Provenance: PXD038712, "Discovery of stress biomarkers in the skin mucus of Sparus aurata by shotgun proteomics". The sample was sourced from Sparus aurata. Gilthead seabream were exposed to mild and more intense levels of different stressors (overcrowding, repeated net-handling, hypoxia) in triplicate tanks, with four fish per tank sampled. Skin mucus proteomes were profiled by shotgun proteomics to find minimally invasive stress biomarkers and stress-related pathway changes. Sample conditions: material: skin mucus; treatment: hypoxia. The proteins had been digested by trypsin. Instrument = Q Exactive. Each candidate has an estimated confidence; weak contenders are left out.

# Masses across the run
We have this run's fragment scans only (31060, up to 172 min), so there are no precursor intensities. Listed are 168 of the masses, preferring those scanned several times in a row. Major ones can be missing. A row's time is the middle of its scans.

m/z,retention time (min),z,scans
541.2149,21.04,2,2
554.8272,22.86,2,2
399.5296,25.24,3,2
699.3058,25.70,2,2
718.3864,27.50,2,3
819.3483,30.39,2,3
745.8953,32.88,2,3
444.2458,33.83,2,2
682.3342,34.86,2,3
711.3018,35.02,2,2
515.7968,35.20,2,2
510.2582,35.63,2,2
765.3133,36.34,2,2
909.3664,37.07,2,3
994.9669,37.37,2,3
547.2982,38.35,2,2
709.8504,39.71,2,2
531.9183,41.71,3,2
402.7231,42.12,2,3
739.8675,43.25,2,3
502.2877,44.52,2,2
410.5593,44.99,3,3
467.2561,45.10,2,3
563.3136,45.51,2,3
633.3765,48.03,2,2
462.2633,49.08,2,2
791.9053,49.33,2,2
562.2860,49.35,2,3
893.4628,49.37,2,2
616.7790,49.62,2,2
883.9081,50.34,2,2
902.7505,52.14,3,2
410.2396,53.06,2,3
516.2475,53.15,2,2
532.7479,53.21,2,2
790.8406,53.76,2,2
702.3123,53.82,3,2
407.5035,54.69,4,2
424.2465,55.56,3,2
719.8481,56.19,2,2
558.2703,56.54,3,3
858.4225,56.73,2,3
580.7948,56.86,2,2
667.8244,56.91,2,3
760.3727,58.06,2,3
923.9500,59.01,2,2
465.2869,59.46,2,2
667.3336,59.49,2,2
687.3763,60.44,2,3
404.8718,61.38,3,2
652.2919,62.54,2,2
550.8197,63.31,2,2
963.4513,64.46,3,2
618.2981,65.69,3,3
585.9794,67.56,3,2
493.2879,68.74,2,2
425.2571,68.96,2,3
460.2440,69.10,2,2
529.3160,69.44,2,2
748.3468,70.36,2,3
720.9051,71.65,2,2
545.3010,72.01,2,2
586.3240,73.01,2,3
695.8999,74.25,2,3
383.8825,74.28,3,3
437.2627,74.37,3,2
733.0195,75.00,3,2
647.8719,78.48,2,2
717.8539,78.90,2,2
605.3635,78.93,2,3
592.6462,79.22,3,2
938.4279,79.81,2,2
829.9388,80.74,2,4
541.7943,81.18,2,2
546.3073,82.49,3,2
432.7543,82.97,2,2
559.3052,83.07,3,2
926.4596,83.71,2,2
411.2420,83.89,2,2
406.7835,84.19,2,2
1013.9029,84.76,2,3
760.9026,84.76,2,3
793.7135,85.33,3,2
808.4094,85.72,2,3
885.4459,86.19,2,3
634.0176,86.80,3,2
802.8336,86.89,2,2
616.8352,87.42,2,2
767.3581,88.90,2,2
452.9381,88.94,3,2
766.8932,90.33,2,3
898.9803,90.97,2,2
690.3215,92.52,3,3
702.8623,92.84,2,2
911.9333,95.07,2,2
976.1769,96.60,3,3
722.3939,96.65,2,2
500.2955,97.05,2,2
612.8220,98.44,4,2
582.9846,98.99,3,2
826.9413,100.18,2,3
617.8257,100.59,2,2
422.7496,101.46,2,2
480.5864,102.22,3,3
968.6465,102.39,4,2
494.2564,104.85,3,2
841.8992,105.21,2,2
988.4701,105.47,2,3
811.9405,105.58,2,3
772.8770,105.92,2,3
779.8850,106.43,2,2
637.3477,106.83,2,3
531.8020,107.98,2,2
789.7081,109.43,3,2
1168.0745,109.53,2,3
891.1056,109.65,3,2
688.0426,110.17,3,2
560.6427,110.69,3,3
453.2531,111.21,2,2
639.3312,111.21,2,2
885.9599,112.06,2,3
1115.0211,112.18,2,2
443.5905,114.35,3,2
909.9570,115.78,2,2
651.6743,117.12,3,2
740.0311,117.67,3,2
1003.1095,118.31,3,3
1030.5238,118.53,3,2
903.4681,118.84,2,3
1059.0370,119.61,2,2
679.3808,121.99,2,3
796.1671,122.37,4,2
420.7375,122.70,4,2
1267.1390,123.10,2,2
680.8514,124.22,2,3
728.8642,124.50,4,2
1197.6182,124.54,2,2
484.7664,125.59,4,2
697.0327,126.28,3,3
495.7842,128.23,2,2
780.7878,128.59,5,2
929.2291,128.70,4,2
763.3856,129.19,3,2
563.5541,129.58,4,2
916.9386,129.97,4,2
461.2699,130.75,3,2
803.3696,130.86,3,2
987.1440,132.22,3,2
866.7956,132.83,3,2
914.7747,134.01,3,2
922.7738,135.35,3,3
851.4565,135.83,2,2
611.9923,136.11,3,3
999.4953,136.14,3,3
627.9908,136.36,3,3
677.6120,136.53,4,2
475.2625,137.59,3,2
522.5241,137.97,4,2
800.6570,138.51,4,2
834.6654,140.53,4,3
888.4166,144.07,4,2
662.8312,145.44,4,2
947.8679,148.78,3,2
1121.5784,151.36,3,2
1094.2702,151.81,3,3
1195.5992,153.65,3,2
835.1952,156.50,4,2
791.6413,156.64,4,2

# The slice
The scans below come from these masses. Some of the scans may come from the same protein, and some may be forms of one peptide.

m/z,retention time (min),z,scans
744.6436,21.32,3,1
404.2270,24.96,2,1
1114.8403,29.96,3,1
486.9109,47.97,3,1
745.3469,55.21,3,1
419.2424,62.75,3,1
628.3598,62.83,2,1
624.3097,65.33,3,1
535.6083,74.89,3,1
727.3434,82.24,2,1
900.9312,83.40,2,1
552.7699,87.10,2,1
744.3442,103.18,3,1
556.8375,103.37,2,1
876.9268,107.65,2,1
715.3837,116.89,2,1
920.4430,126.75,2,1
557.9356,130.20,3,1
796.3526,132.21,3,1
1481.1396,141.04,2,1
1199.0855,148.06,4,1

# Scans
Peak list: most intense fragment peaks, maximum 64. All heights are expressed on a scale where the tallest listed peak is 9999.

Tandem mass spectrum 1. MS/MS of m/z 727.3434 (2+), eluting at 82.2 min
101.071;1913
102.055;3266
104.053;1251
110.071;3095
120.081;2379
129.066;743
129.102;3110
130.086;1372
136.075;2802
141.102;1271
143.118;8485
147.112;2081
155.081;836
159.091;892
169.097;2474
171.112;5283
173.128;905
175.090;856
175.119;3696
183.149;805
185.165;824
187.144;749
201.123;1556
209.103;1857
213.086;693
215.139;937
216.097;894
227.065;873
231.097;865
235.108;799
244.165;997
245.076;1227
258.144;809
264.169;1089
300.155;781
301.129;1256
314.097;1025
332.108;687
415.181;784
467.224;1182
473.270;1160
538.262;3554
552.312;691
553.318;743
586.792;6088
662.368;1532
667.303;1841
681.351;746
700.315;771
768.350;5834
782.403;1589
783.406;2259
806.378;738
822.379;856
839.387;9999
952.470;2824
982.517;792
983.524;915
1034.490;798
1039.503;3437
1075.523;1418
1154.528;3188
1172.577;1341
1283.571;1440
Best hit: GLEDSLATEAYER
Conf.: confident, 99%
From: Serine/threonine-protein kinase MRCK alpha (CDC42BPA, A0A671WQL0)
Peak annotations: 102.055 is immonium E | 136.075 is immonium Y | 143.118 is a2 | 171.112 is b2 | 173.128 is int SL-CO | 175.119 is y1 | 201.123 is int SL | 213.086 is int TE-H2O | 227.065 is int ED-H2O | 231.097 is int TE | 235.108 is int AY | 245.076 is int ED | 300.155 is b3 | 314.097 is int EDS-H2O | 332.108 is int EDS | 415.181 is b4 | 467.224 is y3 | 538.262 is y4 | 667.303 is y5 | 768.350 is y6 | 839.387 is y7 | 952.470 is y8 | 1039.503 is y9 | 1154.528 is y10 | 1283.571 is y11
Apparently also in the isolation window: APLPPGVSMMPTQK, 2+, precursor 727.38. Ions: 147.112 is y1 | 169.097 is b2 | 473.270 is y4 | 822.379 is y7 | 1075.523 is y10 | 1172.577 is y11

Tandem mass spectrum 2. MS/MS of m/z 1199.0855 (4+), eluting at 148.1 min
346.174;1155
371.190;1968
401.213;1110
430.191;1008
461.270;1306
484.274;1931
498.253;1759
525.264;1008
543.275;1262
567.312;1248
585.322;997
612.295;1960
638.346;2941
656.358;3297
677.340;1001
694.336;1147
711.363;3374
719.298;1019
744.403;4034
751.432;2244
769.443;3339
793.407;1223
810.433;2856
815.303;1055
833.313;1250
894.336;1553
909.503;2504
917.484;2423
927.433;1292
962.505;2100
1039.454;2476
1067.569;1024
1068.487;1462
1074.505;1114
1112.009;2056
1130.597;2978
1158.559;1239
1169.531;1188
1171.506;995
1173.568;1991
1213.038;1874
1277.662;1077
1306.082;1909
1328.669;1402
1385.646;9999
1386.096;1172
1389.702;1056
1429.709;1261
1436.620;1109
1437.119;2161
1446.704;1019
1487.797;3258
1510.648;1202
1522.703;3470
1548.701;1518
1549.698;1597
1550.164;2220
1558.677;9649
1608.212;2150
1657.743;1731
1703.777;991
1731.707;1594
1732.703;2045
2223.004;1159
Best hit: unknown

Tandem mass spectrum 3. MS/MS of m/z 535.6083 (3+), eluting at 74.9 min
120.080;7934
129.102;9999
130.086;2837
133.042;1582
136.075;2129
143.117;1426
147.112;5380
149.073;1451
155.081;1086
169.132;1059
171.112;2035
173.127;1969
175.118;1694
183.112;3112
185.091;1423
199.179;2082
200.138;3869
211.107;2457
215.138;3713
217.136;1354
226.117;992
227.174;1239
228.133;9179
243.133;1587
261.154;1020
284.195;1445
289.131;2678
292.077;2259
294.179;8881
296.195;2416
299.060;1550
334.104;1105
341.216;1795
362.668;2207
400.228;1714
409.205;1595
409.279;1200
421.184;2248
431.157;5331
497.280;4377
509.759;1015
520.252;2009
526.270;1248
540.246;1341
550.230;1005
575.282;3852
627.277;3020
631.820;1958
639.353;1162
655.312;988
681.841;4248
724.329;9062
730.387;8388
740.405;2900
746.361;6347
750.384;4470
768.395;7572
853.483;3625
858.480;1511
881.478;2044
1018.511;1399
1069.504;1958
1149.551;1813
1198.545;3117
Best hit: IEGRPGASLPSMDFK
Conf.: confident, 99%
From: Pyruvate carboxylase (PC, A0A671YZ76)
Peak annotations: 120.080 is immonium F | 129.102 is y1-H2O | 130.086 is y1-NH3 | 147.112 is y1 | 155.081 is int PG | 185.091 is int PS | 215.138 is a2 | 226.117 is int PGA | 243.133 is b2 | 294.179 is y2 | 334.104 is int SMD | 362.668 is y6++ | 409.205 is y3 | 431.157 is int PSMD | 540.246 is y4 | 575.282 is y11++ | 627.277 is y5 | 681.841 is y13++ | 724.329 is y6 | 740.405 is a8 | 746.361 is y14++ | 750.384 is b8-H2O | 768.395 is b8 | 853.483 is a9 | 881.478 is b9 | 1149.551 is y11
Apparently also in the isolation window: LNIIMC[Carbamidomethyl]KPIVC[Carbamidomethyl]NK, 3+, precursor 534.96. Ions: 228.133 is b2 | 261.154 is y2 | 341.216 is b3 | 421.184 is y3 | 520.252 is y4 | 730.387 is y6 | 858.480 is y7 | 1018.511 is y8

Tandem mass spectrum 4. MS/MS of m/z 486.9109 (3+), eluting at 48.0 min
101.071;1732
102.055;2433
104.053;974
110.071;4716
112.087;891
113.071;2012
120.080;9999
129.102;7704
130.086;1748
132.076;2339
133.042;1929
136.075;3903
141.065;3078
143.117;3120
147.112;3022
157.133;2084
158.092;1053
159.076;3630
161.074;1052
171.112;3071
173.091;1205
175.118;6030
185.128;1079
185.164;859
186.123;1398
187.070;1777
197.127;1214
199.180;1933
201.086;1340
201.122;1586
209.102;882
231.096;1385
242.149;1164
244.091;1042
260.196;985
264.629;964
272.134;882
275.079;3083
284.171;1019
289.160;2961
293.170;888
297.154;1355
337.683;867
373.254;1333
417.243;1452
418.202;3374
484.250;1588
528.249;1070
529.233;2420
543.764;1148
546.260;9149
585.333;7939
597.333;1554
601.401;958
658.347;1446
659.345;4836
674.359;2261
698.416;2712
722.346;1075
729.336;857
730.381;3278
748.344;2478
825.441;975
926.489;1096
Best hit: VALGDDSAAIQENR
Conf.: confident, 99%
From: Aspartate aminotransferase (GOT1, A0A671WT87)
Peak annotations: 101.071 is immonium Q | 102.055 is immonium E | 112.087 is immonium R-NH3 | 143.117 is a2 | 158.092 is y1-NH3 | 171.112 is b2 | 175.118 is y1 | 242.149 is int ALG | 264.629 is y4-H2O++ | 272.134 is y2-NH3 | 289.160 is y2 | 418.202 is y3 | 528.249 is y4-H2O | 529.233 is y4-NH3 | 546.260 is y4 | 659.345 is y5 | 729.336 is b8 | 730.381 is y6

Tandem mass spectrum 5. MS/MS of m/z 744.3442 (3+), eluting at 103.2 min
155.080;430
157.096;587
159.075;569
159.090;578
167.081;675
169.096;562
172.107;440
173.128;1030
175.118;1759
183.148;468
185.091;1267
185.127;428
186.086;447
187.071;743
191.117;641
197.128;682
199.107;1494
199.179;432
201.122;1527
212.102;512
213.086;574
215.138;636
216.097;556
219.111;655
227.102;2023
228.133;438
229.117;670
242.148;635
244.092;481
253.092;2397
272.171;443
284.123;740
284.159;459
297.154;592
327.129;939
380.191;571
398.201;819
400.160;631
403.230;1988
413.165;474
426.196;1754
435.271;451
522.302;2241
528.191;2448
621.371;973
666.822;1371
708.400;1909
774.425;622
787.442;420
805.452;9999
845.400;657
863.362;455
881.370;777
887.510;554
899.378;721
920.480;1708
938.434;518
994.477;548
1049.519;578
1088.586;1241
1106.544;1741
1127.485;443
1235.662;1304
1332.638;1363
Best hit: DGPGVGGGQSSPEGEDPSVSLFR
Conf.: confident, 99%
From: N-acyl-aliphatic-L-amino acid amidohydrolase (ACY1, A0A671YCV1)
Peak annotations: 155.080 is int GP | 157.096 is int GV | 159.075 is int EG-CO | 167.081 is int SP-H2O | 173.128 is int SL-CO | 175.118 is y1 | 185.091 is int SP | 186.086 is int GQ | 187.071 is int EG | 199.107 is int PE-CO | 201.122 is int SL | 212.102 is int GPG | 213.086 is int DP | 216.097 is int QS | 227.102 is int PE | 284.123 is int PEG | 284.159 is int PSV | 327.129 is b4 | 398.201 is a5 | 403.230 is y7++ | 413.165 is int PEGE | 426.196 is b5 | 435.271 is y3 | 522.302 is y4 | 528.191 is int PEGED | 621.371 is y5 | 666.822 is y12++ | 708.400 is y6 | 787.442 is y7-H2O | 805.452 is y7 | 881.370 is b11-H2O | 899.378 is b11 | 920.480 is y8 | 1049.519 is y9 | 1106.544 is y10 | 1332.638 is y12

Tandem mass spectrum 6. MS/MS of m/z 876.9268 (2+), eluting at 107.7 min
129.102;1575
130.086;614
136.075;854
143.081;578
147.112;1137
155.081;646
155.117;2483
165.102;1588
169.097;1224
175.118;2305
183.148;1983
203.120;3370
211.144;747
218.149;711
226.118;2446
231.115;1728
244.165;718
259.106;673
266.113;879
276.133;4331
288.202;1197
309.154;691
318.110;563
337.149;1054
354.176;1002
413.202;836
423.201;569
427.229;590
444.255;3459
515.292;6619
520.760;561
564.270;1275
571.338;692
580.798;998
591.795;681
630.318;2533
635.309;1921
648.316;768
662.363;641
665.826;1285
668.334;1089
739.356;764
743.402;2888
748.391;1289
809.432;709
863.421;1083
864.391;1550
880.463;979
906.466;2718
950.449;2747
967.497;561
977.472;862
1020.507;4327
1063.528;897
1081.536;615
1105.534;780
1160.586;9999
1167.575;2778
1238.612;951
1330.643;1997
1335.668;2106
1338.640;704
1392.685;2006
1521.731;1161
Best hit: FQFPQQITDVSEDAK
Conf.: confident, 99%
From: Serine/threonine-protein kinase MRCK alpha (CDC42BPA, A0A671WQL0)
Peak annotations: 129.102 is y1-H2O | 130.086 is y1-NH3 | 147.112 is y1 | 218.149 is y2 | 259.106 is b2-NH3 | 276.133 is b2 | 423.201 is b3 | 648.316 is b5 | 665.826 is y12++ | 739.356 is y13++ | 864.391 is y8 | 977.472 is y9 | 1105.534 is b9 | 1330.643 is y12
Apparently also in the isolation window: AAPAHTIFASNTSSLPISDIASSTNR, 3+, precursor 877.11. Ions: 143.081 is b2 | 175.118 is y1 | 564.270 is y5 | 635.309 is y6 | 662.363 is b7 | 748.391 is y7 | 809.432 is b8 | 863.421 is y8 | 880.463 is b9 | 950.449 is y9 | 967.497 is b10 | 1063.528 is y10 | 1081.536 is b11 | 1160.586 is y11

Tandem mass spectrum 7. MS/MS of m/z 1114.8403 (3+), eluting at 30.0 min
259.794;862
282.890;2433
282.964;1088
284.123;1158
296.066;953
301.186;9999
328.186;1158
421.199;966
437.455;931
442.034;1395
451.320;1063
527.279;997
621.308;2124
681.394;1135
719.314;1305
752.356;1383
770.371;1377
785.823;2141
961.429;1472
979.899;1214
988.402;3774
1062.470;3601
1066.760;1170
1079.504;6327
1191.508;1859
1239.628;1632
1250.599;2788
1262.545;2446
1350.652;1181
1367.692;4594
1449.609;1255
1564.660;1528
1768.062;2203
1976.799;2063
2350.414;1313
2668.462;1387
Best hit: VVEAQNEVNKQQPADEDGEAETNQDSSEPGK
Conf.: probable, 90%
From: Synapse-associated protein 1 (SYAP1, A0A671TFG9)
Peak annotations: 284.123 is int PAD | 301.186 is y3 | 328.186 is b3 | 527.279 is b5 | 719.314 is y7 | 752.356 is b7-H2O | 770.371 is b7 | 961.429 is y9 | 979.899 is y19-NH3++ | 988.402 is y19++ | 1062.470 is y10 | 1191.508 is y11 | 1239.628 is b11 | 1262.545 is y12 | 1350.652 is b12-NH3 | 1367.692 is b12

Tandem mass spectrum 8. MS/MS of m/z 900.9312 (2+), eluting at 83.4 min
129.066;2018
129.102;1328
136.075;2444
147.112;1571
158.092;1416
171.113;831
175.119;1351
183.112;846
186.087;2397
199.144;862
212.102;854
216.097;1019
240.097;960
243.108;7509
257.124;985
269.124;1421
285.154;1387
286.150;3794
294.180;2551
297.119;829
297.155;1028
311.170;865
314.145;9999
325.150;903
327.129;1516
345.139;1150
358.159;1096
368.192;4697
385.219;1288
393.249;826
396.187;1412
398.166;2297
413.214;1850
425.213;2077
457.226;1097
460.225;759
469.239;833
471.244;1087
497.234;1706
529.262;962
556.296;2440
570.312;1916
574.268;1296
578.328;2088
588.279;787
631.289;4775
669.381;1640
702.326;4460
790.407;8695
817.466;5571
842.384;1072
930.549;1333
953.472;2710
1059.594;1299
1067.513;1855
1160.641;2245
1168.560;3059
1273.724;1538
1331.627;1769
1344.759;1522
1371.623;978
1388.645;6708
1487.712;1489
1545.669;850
Best hit: GANAVGYTNYPDNAVFK
Conf.: confident, 99%
From: Pyruvate carboxylase (PC, A0A671YZ76)
Peak annotations: 129.066 is b2 | 129.102 is y1-H2O | 136.075 is immonium Y | 147.112 is y1 | 158.092 is int AN-CO | 171.113 is int AV | 186.087 is int AN | 216.097 is int TN | 243.108 is b3 | 257.124 is int ANA | 285.154 is int NAV | 286.150 is a4 | 294.180 is y2 | 297.119 is b4-NH3 | 314.145 is b4 | 327.129 is int PDN | 385.219 is a5 | 393.249 is y3 | 396.187 is b5-NH3 | 398.166 is int PDNA | 413.214 is b5 | 497.234 is int PDNAV | 578.328 is y5 | 790.407 is y7 | 953.472 is y8 | 1067.513 is y9 | 1168.560 is y10 | 1331.627 is y11 | 1371.623 is y12-NH3 | 1388.645 is y12 | 1487.712 is y13

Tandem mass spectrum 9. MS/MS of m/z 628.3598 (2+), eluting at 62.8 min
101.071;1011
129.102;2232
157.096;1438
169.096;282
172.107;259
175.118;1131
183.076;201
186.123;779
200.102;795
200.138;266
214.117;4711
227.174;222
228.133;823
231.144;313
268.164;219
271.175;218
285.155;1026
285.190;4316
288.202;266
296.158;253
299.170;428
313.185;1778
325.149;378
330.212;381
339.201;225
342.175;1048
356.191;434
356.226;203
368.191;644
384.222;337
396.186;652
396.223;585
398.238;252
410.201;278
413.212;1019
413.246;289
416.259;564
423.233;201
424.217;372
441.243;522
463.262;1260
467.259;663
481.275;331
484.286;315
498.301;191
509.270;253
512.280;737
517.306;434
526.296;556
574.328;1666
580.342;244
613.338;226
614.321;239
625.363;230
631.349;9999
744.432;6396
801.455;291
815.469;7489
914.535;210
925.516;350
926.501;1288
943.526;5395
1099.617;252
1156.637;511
Best hit: VGGVQALGGTGALR
Conf.: confident, 99%
From: Aspartate aminotransferase (GOT1, A0A671WT87)
Peak annotations: 101.071 is immonium Q | 129.102 is a2 | 157.096 is b2 | 172.107 is int QA-CO | 175.118 is y1 | 186.123 is a3 | 200.102 is int QA | 200.138 is int VQ-CO | 214.117 is b3 | 228.133 is int VQ | 271.175 is y2-NH3 | 285.155 is int GVQ | 285.190 is a4 | 288.202 is y2 | 299.170 is int VQA | 313.185 is b4 | 342.175 is int GGVQ | 356.191 is int GVQA | 413.246 is a5 | 416.259 is y4 | 423.233 is b5-H2O | 424.217 is b5-NH3 | 441.243 is b5 | 463.262 is y10-H2O++ | 484.286 is a6 | 512.280 is b6 | 517.306 is y5 | 574.328 is y6 | 613.338 is y7-H2O | 614.321 is y7-NH3 | 625.363 is b7 | 631.349 is y7 | 744.432 is y8 | 815.469 is y9 | 925.516 is y10-H2O | 926.501 is y10-NH3 | 943.526 is y10 | 1099.617 is y12 | 1156.637 is y13

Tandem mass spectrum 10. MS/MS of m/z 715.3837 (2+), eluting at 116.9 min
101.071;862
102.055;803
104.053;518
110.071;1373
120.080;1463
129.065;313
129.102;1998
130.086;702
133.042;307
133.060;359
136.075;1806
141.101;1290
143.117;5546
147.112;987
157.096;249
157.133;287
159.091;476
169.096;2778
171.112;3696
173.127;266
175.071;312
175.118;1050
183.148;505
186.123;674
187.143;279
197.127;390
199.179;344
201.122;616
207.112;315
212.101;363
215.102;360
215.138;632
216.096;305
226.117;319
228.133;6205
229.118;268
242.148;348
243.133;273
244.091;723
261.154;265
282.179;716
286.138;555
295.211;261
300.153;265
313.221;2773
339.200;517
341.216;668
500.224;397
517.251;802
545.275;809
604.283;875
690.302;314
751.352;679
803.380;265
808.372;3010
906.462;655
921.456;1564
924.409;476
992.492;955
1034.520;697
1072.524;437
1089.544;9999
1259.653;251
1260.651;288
Best hit: AVGIPAIGFSPMNR
Conf.: confident, 99%
From: N-acyl-aliphatic-L-amino acid amidohydrolase (ACY1, A0A671YCV1)
Peak annotations: 104.053 is immonium M | 120.080 is immonium F | 129.102 is int VG-CO | 141.101 is int PA-CO | 143.117 is a2 | 157.096 is int VG | 169.096 is int PA | 171.112 is b2 | 175.118 is y1 | 228.133 is b3 | 242.148 is int AIG | 282.179 is int IPA | 313.221 is a4 | 339.200 is int GIPA | 341.216 is b4 | 500.224 is y4-NH3 | 517.251 is y4 | 545.275 is y10++ | 604.283 is y5 | 751.352 is y6 | 808.372 is y7 | 921.456 is y8 | 992.492 is y9 | 1072.524 is y10-NH3 | 1089.544 is y10 | 1259.653 is y12 | 1260.651 is y12 13C

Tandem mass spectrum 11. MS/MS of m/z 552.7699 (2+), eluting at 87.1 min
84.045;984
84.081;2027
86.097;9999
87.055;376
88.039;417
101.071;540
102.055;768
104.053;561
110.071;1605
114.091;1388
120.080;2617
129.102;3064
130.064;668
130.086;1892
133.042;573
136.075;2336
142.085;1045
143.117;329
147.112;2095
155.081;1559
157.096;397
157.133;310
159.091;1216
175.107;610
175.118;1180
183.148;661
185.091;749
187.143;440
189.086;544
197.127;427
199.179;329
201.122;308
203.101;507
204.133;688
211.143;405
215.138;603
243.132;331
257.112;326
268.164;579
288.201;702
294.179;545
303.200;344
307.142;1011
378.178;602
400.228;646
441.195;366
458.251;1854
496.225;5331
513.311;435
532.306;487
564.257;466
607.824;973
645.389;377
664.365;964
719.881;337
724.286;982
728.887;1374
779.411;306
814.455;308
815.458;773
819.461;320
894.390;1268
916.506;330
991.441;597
Best hit: IPGIC[Carbamidomethyl]WAC[Carbamidomethyl]K
Conf.: confident, 99%
From: NK-lysin (LOC115597422, A0A671U0E6)
Peak annotations: 84.081 is immonium K-NH3 | 86.097 is immonium L/I | 129.102 is y1-H2O | 130.086 is y1-NH3 | 133.042 is immonium C(cam) | 147.112 is y1 | 155.081 is int PG | 159.091 is immonium W | 183.148 is a2 | 211.143 is b2 | 268.164 is b3 | 307.142 is y2 | 378.178 is y3 | 496.225 is y8++ | 564.257 is y4 | 724.286 is y5 | 894.390 is y7 | 991.441 is y8

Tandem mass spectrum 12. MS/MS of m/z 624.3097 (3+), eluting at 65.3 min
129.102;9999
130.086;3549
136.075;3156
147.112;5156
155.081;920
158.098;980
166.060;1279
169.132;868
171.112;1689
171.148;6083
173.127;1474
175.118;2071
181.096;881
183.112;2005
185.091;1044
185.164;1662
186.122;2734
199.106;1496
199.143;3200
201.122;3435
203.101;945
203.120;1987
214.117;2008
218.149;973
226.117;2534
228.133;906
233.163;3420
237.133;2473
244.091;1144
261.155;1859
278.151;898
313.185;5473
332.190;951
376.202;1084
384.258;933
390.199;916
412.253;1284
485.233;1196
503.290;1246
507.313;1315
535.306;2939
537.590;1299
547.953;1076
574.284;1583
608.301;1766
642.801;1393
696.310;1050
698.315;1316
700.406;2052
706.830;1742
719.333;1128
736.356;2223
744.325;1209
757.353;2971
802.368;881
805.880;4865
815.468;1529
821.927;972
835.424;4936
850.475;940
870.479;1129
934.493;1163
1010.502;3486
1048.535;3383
Best hit: LFPTQSLDGRETESYK
Conf.: probable, 90%
From: Serine/threonine-protein kinase MRCK alpha (CDC42BPA, A0A671WQL0)
Peak annotations: 129.102 is y1-H2O | 130.086 is y1-NH3 | 136.075 is immonium Y | 147.112 is y1 | 199.106 is y3++ | 233.163 is a2 | 261.155 is b2 | 485.233 is y8++ | 537.590 is y14+++ | 642.801 is y11++ | 698.315 is y12-NH3++ | 706.830 is y12++ | 757.353 is y13++ | 805.880 is y14++

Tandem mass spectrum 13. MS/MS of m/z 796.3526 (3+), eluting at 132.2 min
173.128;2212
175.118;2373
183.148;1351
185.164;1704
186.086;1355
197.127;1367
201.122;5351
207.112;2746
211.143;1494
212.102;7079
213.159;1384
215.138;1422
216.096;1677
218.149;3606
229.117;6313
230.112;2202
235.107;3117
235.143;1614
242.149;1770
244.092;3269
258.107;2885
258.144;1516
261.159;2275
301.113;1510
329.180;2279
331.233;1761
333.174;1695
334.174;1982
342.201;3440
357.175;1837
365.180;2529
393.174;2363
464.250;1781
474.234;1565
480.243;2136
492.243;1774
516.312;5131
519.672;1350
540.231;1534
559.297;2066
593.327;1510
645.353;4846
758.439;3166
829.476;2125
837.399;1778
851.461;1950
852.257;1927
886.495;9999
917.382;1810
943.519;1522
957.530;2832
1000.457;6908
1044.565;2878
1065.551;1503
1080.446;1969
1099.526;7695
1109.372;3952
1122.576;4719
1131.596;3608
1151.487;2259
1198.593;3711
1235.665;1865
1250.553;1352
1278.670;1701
Best hit: DQGSC[Carbamidomethyl]GSC[Carbamidomethyl]WAFSSAGALEGQLAK
Conf.: confident, 99%
From: Cathepsin K (CTSK, A0A671VMA2)
Peak annotations: 201.122 is y2-NH3 | 216.096 is a2 | 218.149 is y2 | 242.149 is int GAL | 244.092 is b2 | 301.113 is b3 | 331.233 is y3 | 516.312 is y5 | 645.353 is y6 | 758.439 is y7 | 829.476 is y8 | 852.257 is b8 | 886.495 is y9 | 957.530 is y10 | 1000.457 is y19++ | 1044.565 is y11 | 1109.372 is b10 | 1131.596 is y12 | 1278.670 is y13
Apparently also in the isolation window: GTAYVVYEDIFDAK, 2+, precursor 795.89. Ions: 230.112 is b3 | 333.174 is y3 | 393.174 is b4 | 480.243 is y4 | 492.243 is b5 | 593.327 is y5 | 837.399 is y7 | 1099.526 is y9 | 1198.593 is y10

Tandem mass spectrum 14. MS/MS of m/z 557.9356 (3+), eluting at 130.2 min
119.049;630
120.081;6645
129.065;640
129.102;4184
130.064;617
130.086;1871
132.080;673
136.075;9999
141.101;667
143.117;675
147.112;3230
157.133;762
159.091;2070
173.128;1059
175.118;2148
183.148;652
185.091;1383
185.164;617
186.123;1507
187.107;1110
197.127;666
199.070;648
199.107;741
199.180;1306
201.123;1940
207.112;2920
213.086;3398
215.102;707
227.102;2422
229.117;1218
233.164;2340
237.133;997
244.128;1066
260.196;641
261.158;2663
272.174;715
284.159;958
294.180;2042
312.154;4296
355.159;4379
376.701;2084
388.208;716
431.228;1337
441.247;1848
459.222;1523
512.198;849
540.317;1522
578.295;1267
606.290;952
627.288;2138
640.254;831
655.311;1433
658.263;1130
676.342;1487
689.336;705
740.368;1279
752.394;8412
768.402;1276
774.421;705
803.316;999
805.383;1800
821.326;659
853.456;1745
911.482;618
Best hit: ESSPEQYVPDVFFK
Conf.: confident, 99%
From: Nuclear protein localization protein 4 homolog (NPLOC4, A0A671XHQ0)
Peak annotations: 120.081 is immonium F | 129.102 is y1-H2O | 130.086 is y1-NH3 | 136.075 is immonium Y | 147.112 is y1 | 199.070 is b2-H2O | 294.180 is y2 | 312.154 is int VPD | 355.159 is int PEQ | 376.701 is y6++ | 441.247 is y3 | 459.222 is int PDVF | 512.198 is b5-H2O | 540.317 is y4 | 606.290 is int PDVFF | 640.254 is b6-H2O | 658.263 is b6 | 752.394 is y6 | 803.316 is b7-H2O | 821.326 is b7

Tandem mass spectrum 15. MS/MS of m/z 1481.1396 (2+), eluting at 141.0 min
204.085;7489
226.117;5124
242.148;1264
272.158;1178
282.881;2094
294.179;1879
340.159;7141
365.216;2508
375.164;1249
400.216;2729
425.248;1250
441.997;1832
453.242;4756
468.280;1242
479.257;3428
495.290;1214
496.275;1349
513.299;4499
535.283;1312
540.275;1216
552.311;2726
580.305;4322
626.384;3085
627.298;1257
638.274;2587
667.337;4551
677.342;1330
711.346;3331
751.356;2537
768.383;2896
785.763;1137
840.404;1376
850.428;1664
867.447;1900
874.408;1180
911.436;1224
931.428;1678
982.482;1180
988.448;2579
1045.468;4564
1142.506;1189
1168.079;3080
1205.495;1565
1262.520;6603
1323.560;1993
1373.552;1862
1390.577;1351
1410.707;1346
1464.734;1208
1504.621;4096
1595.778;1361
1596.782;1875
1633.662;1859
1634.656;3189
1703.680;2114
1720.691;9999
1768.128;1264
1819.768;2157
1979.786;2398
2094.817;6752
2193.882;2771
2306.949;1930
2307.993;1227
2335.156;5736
Best hit: DLSPQNLVDC[Carbamidomethyl]VSENQGC[Carbamidomethyl]GGGYMTNAFK
Conf.: confident, 99%
From: Cathepsin K (CTSK, A0A671VMA2)
Peak annotations: 226.117 is int PQ | 294.179 is y2 | 340.159 is int PQN | 365.216 is y3 | 453.242 is int PQNL | 479.257 is y4 | 552.311 is int PQNLV | 580.305 is y5 | 638.274 is b6-NH3 | 667.337 is int PQNLVD | 711.346 is y6 | 751.356 is b7-NH3 | 768.383 is b7 | 850.428 is b8-NH3 | 867.447 is b8 | 874.408 is y7 | 931.428 is y8 | 982.482 is b9 | 988.448 is y9 | 1045.468 is y10 | 1142.506 is b10 | 1205.495 is y11 | 1262.520 is y12 | 1323.560 is y24++ | 1373.552 is y13-NH3 | 1390.577 is y13 | 1504.621 is y14 | 1633.662 is y15 | 1634.656 is y15 13C | 1703.680 is y16-NH3 | 1720.691 is y16 | 1819.768 is y17 | 1979.786 is y18 | 2094.817 is y19 | 2193.882 is y20 | 2306.949 is y21

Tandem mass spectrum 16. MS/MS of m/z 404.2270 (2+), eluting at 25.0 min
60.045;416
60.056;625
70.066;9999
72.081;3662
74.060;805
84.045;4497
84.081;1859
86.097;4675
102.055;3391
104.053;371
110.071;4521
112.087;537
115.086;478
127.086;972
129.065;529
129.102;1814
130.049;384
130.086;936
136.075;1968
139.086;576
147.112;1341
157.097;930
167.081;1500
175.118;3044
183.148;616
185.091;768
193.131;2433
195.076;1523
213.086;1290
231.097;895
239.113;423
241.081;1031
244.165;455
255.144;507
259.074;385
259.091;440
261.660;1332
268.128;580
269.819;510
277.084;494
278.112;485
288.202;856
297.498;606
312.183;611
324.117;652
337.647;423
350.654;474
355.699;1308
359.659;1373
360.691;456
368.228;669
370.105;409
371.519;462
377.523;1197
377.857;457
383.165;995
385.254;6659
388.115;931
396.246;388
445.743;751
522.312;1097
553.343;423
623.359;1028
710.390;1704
Best hit: PHTSPLR
Conf.: probable, 85%
Close rivals: HTPSPLR (unlikely, 5%)
Another sequence also explains some of the peaks.
From: Transcription factor ETV6 (etv6, A0A671YQJ1)
Peak annotations for the leading candidate: 60.045 is immonium S | 70.066 is immonium P | 74.060 is immonium T | 86.097 is immonium L/I | 110.071 is immonium H | 112.087 is immonium R-NH3 | 175.118 is y1 | 288.202 is y2 | 355.699 is y6++ | 368.228 is y3-NH3 | 385.254 is y3 | 710.390 is y6

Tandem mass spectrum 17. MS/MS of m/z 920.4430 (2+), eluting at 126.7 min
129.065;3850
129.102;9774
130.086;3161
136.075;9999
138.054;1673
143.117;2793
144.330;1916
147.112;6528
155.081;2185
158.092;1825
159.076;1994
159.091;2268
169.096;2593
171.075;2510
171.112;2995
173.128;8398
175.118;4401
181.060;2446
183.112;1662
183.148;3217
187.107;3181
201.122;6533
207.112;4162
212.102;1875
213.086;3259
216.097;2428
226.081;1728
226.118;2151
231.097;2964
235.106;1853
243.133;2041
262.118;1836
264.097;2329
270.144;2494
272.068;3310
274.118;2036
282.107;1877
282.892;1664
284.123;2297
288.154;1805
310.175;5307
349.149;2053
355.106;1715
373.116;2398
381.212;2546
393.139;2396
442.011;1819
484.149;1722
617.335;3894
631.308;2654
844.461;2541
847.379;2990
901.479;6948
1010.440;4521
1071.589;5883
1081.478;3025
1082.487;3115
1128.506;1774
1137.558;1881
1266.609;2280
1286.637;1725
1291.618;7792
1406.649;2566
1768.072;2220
Best hit: TVSFNPLAYTDTGYYK
Conf.: confident, 99%
From: Ig-like domain-containing protein (ceacam1, A0A671W9X8)
Peak annotations: 129.102 is y1-H2O | 130.086 is y1-NH3 | 136.075 is immonium Y | 147.112 is y1 | 173.128 is a2 | 183.112 is b2-H2O | 201.122 is b2 | 270.144 is b3-H2O | 288.154 is b3 | 310.175 is y2 | 349.149 is int SFN | 631.308 is y5 | 847.379 is y7 | 1010.440 is y8 | 1081.478 is y9 | 1082.487 is y9 13C | 1291.618 is y11

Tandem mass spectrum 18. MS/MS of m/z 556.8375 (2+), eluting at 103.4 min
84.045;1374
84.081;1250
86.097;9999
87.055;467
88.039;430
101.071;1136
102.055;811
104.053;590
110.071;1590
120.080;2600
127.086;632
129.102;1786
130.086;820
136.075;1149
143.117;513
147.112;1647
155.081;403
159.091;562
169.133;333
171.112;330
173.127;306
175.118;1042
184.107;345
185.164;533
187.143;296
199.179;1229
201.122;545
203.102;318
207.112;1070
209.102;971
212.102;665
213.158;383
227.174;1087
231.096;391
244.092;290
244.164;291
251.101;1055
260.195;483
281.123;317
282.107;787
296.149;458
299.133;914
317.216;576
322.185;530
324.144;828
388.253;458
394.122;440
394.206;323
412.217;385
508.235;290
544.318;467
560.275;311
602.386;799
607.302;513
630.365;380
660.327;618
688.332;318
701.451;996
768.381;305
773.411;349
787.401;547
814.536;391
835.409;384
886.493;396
Best hit: ILLLGLDNGGK
Conf.: probable, 90%
From: ADP-ribosylation factor-like protein 3 (ARL3, A0A671XAX1)
Peak annotations: 84.081 is immonium K-NH3 | 86.097 is immonium L/I | 87.055 is immonium N | 88.039 is immonium D | 129.102 is y1-H2O | 130.086 is y1-NH3 | 147.112 is y1 | 199.179 is a2 | 227.174 is b2 | 660.327 is y7 | 773.411 is y8 | 886.493 is y9

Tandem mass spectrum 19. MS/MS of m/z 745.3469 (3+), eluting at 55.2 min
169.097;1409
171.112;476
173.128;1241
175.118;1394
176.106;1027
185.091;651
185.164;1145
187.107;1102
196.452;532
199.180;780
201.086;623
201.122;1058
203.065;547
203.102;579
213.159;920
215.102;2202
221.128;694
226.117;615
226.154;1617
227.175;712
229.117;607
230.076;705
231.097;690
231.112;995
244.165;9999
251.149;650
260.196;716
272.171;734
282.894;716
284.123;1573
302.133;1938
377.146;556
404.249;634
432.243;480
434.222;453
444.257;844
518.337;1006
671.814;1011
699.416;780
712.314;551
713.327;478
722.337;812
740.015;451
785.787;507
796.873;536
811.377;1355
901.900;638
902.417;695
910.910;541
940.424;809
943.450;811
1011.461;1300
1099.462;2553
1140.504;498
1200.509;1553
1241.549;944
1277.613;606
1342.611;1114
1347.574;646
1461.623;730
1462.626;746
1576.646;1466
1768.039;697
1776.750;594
Best hit: VDSIDNFTPSNTPSREDDPK
Conf.: probable, 90%
From: Serine/threonine-protein kinase MRCK alpha (CDC42BPA, A0A671WQL0)
Peak annotations: 187.107 is a2 | 215.102 is b2 | 226.154 is y2-H2O | 244.165 is y2 | 284.123 is b3-H2O | 302.133 is b3 | 377.146 is int DNF | 671.814 is y12++ | 713.327 is y13-H2O++ | 722.337 is y13++ | 901.900 is y16-NH3++ | 943.450 is y8 | 1342.611 is y12

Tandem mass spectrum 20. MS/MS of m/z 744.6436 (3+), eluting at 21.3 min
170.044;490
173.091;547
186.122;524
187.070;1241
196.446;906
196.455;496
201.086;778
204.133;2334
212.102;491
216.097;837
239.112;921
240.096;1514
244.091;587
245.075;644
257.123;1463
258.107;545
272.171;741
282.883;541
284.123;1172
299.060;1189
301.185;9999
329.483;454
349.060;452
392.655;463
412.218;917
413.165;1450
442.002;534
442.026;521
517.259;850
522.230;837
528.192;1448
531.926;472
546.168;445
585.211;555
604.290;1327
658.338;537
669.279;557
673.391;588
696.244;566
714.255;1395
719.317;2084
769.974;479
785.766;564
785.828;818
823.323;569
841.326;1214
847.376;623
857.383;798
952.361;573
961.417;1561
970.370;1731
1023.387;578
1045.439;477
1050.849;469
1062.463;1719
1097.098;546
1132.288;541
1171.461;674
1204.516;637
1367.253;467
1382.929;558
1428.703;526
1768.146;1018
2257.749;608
Compared with scan 7, this peptide measures about 1110.59 Da lighter. Shared peaks include that scan's y3, y7, y9 and y10.
Best hit: QQPADEDGEAETNQDSSEPGK
Conf.: confident, 99%
From: Synapse-associated protein 1 (SYAP1, A0A671TFG9)
Peak annotations: 173.091 is int EA-CO | 186.122 is y2-H2O | 187.070 is int AD | 201.086 is int EA | 204.133 is y2 | 216.097 is int TN | 239.112 is b2-H2O | 240.096 is b2-NH3 | 244.091 is int QD | 245.075 is int DE | 257.123 is b2 | 258.107 is int GEA | 284.123 is int PAD | 301.185 is y3 | 412.218 is y4-H2O | 413.165 is int PADE | 517.259 is y5 | 522.230 is b5-H2O | 528.192 is int PADED | 585.211 is int PADEDG | 604.290 is y6 | 669.279 is b6 | 719.317 is y7 | 823.323 is b8-H2O | 841.326 is b8 | 847.376 is y8 | 952.361 is b9-H2O | 961.417 is y9 | 970.370 is b9 | 1023.387 is b10-H2O | 1045.439 is y10-NH3 | 1062.463 is y10

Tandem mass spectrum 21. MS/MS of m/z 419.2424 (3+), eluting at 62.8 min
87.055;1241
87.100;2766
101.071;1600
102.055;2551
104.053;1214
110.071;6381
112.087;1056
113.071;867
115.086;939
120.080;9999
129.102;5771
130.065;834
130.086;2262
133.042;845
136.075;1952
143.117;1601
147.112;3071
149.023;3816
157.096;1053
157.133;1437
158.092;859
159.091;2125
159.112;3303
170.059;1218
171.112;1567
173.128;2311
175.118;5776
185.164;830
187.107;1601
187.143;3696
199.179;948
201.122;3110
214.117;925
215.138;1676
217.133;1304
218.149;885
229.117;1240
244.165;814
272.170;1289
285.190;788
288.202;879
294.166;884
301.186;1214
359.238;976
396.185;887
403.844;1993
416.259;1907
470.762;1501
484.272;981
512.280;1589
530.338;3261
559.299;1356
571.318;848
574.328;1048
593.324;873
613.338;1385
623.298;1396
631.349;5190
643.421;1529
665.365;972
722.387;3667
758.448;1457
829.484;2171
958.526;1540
The same neutral mass as scan 9, at another charge and at about the same time. Shared peaks include scan 9's b2, b3, b6, y1, y2, y4, y6 and y7.
Best hit: VGGVQALGGTGALR
Conf.: confident, 99%
From: Aspartate aminotransferase (GOT1, A0A671WT87)
Peak annotations: 101.071 is immonium Q | 112.087 is immonium R-NH3 | 129.102 is a2 | 157.096 is b2 | 158.092 is y1-NH3 | 175.118 is y1 | 214.117 is b3 | 288.202 is y2 | 359.238 is y3 | 416.259 is y4 | 512.280 is b6 | 574.328 is y6 | 613.338 is y7-H2O | 631.349 is y7 | 722.387 is b9-NH3

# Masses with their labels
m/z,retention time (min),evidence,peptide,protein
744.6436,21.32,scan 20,QQPADEDGEAETNQDSSEPGK,SYAP1
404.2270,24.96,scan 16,PHTSPLR,etv6
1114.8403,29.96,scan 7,VVEAQNEVNKQQPADEDGEAETNQDSSEPGK,SYAP1
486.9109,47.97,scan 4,VALGDDSAAIQENR,GOT1
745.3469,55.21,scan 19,VDSIDNFTPSNTPSREDDPK,CDC42BPA
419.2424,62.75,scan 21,VGGVQALGGTGALR,GOT1
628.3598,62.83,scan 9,VGGVQALGGTGALR,GOT1
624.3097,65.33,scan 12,LFPTQSLDGRETESYK,CDC42BPA
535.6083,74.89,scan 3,IEGRPGASLPSMDFK,Pyruvate carboxylase (A0A671YZ76)
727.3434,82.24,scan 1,GLEDSLATEAYER,CDC42BPA
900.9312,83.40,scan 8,GANAVGYTNYPDNAVFK,Pyruvate carboxylase (A0A671YZ76)
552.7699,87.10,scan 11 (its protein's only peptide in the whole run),IPGIC[Carbamidomethyl]WAC[Carbamidomethyl]K,NK-lysin (A0A671U0E6) (rests on one peptide)
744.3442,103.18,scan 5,DGPGVGGGQSSPEGEDPSVSLFR,ACY1
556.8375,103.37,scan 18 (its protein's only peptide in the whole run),ILLLGLDNGGK,ARL3 (rests on one peptide)
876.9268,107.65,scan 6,FQFPQQITDVSEDAK,CDC42BPA
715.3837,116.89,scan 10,AVGIPAIGFSPMNR,ACY1
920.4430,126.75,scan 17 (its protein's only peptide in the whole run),TVSFNPLAYTDTGYYK,ceacam1 (rests on one peptide)
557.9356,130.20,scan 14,ESSPEQYVPDVFFK,NPLOC4
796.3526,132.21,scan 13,DQGSC[Carbamidomethyl]GSC[Carbamidomethyl]WAFSSAGALEGQLAK,CTSK
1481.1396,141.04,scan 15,DLSPQNLVDC[Carbamidomethyl]VSENQGC[Carbamidomethyl]GGGYMTNAFK,CTSK
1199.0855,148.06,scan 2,unknown,-

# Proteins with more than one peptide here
- Scans 1, 6, 12 and 19: 4 peptides of Serine/threonine-protein kinase MRCK alpha (CDC42BPA, A0A671WQL0). These scans cover residues 308-322, 445-457, 990-1009 and 1341-1356 of its 1761 residues.
- Scans 3 and 8: 2 peptides of Pyruvate carboxylase (PC, A0A671YZ76). These scans cover residues 652-668 and 981-995 of its 1186 residues.
- Scans 4, 9 and 21: 2 peptides of Aspartate aminotransferase (GOT1, A0A671WT87). These scans cover residues 88-115 of its 414 residues.
- Scans 5 and 10: 2 peptides of N-acyl-aliphatic-L-amino acid amidohydrolase (ACY1, A0A671YCV1). These scans cover residues 77-99 and 436-449 of its 490 residues.
- Scans 7 and 20: 2 peptides of Synapse-associated protein 1 (SYAP1, A0A671TFG9). These scans cover residues 33-63 of its 366 residues.
- Scans 13 and 15: 2 peptides of Cathepsin K (CTSK, A0A671VMA2). These scans cover residues 133-155 and 162-188 of its 331 residues.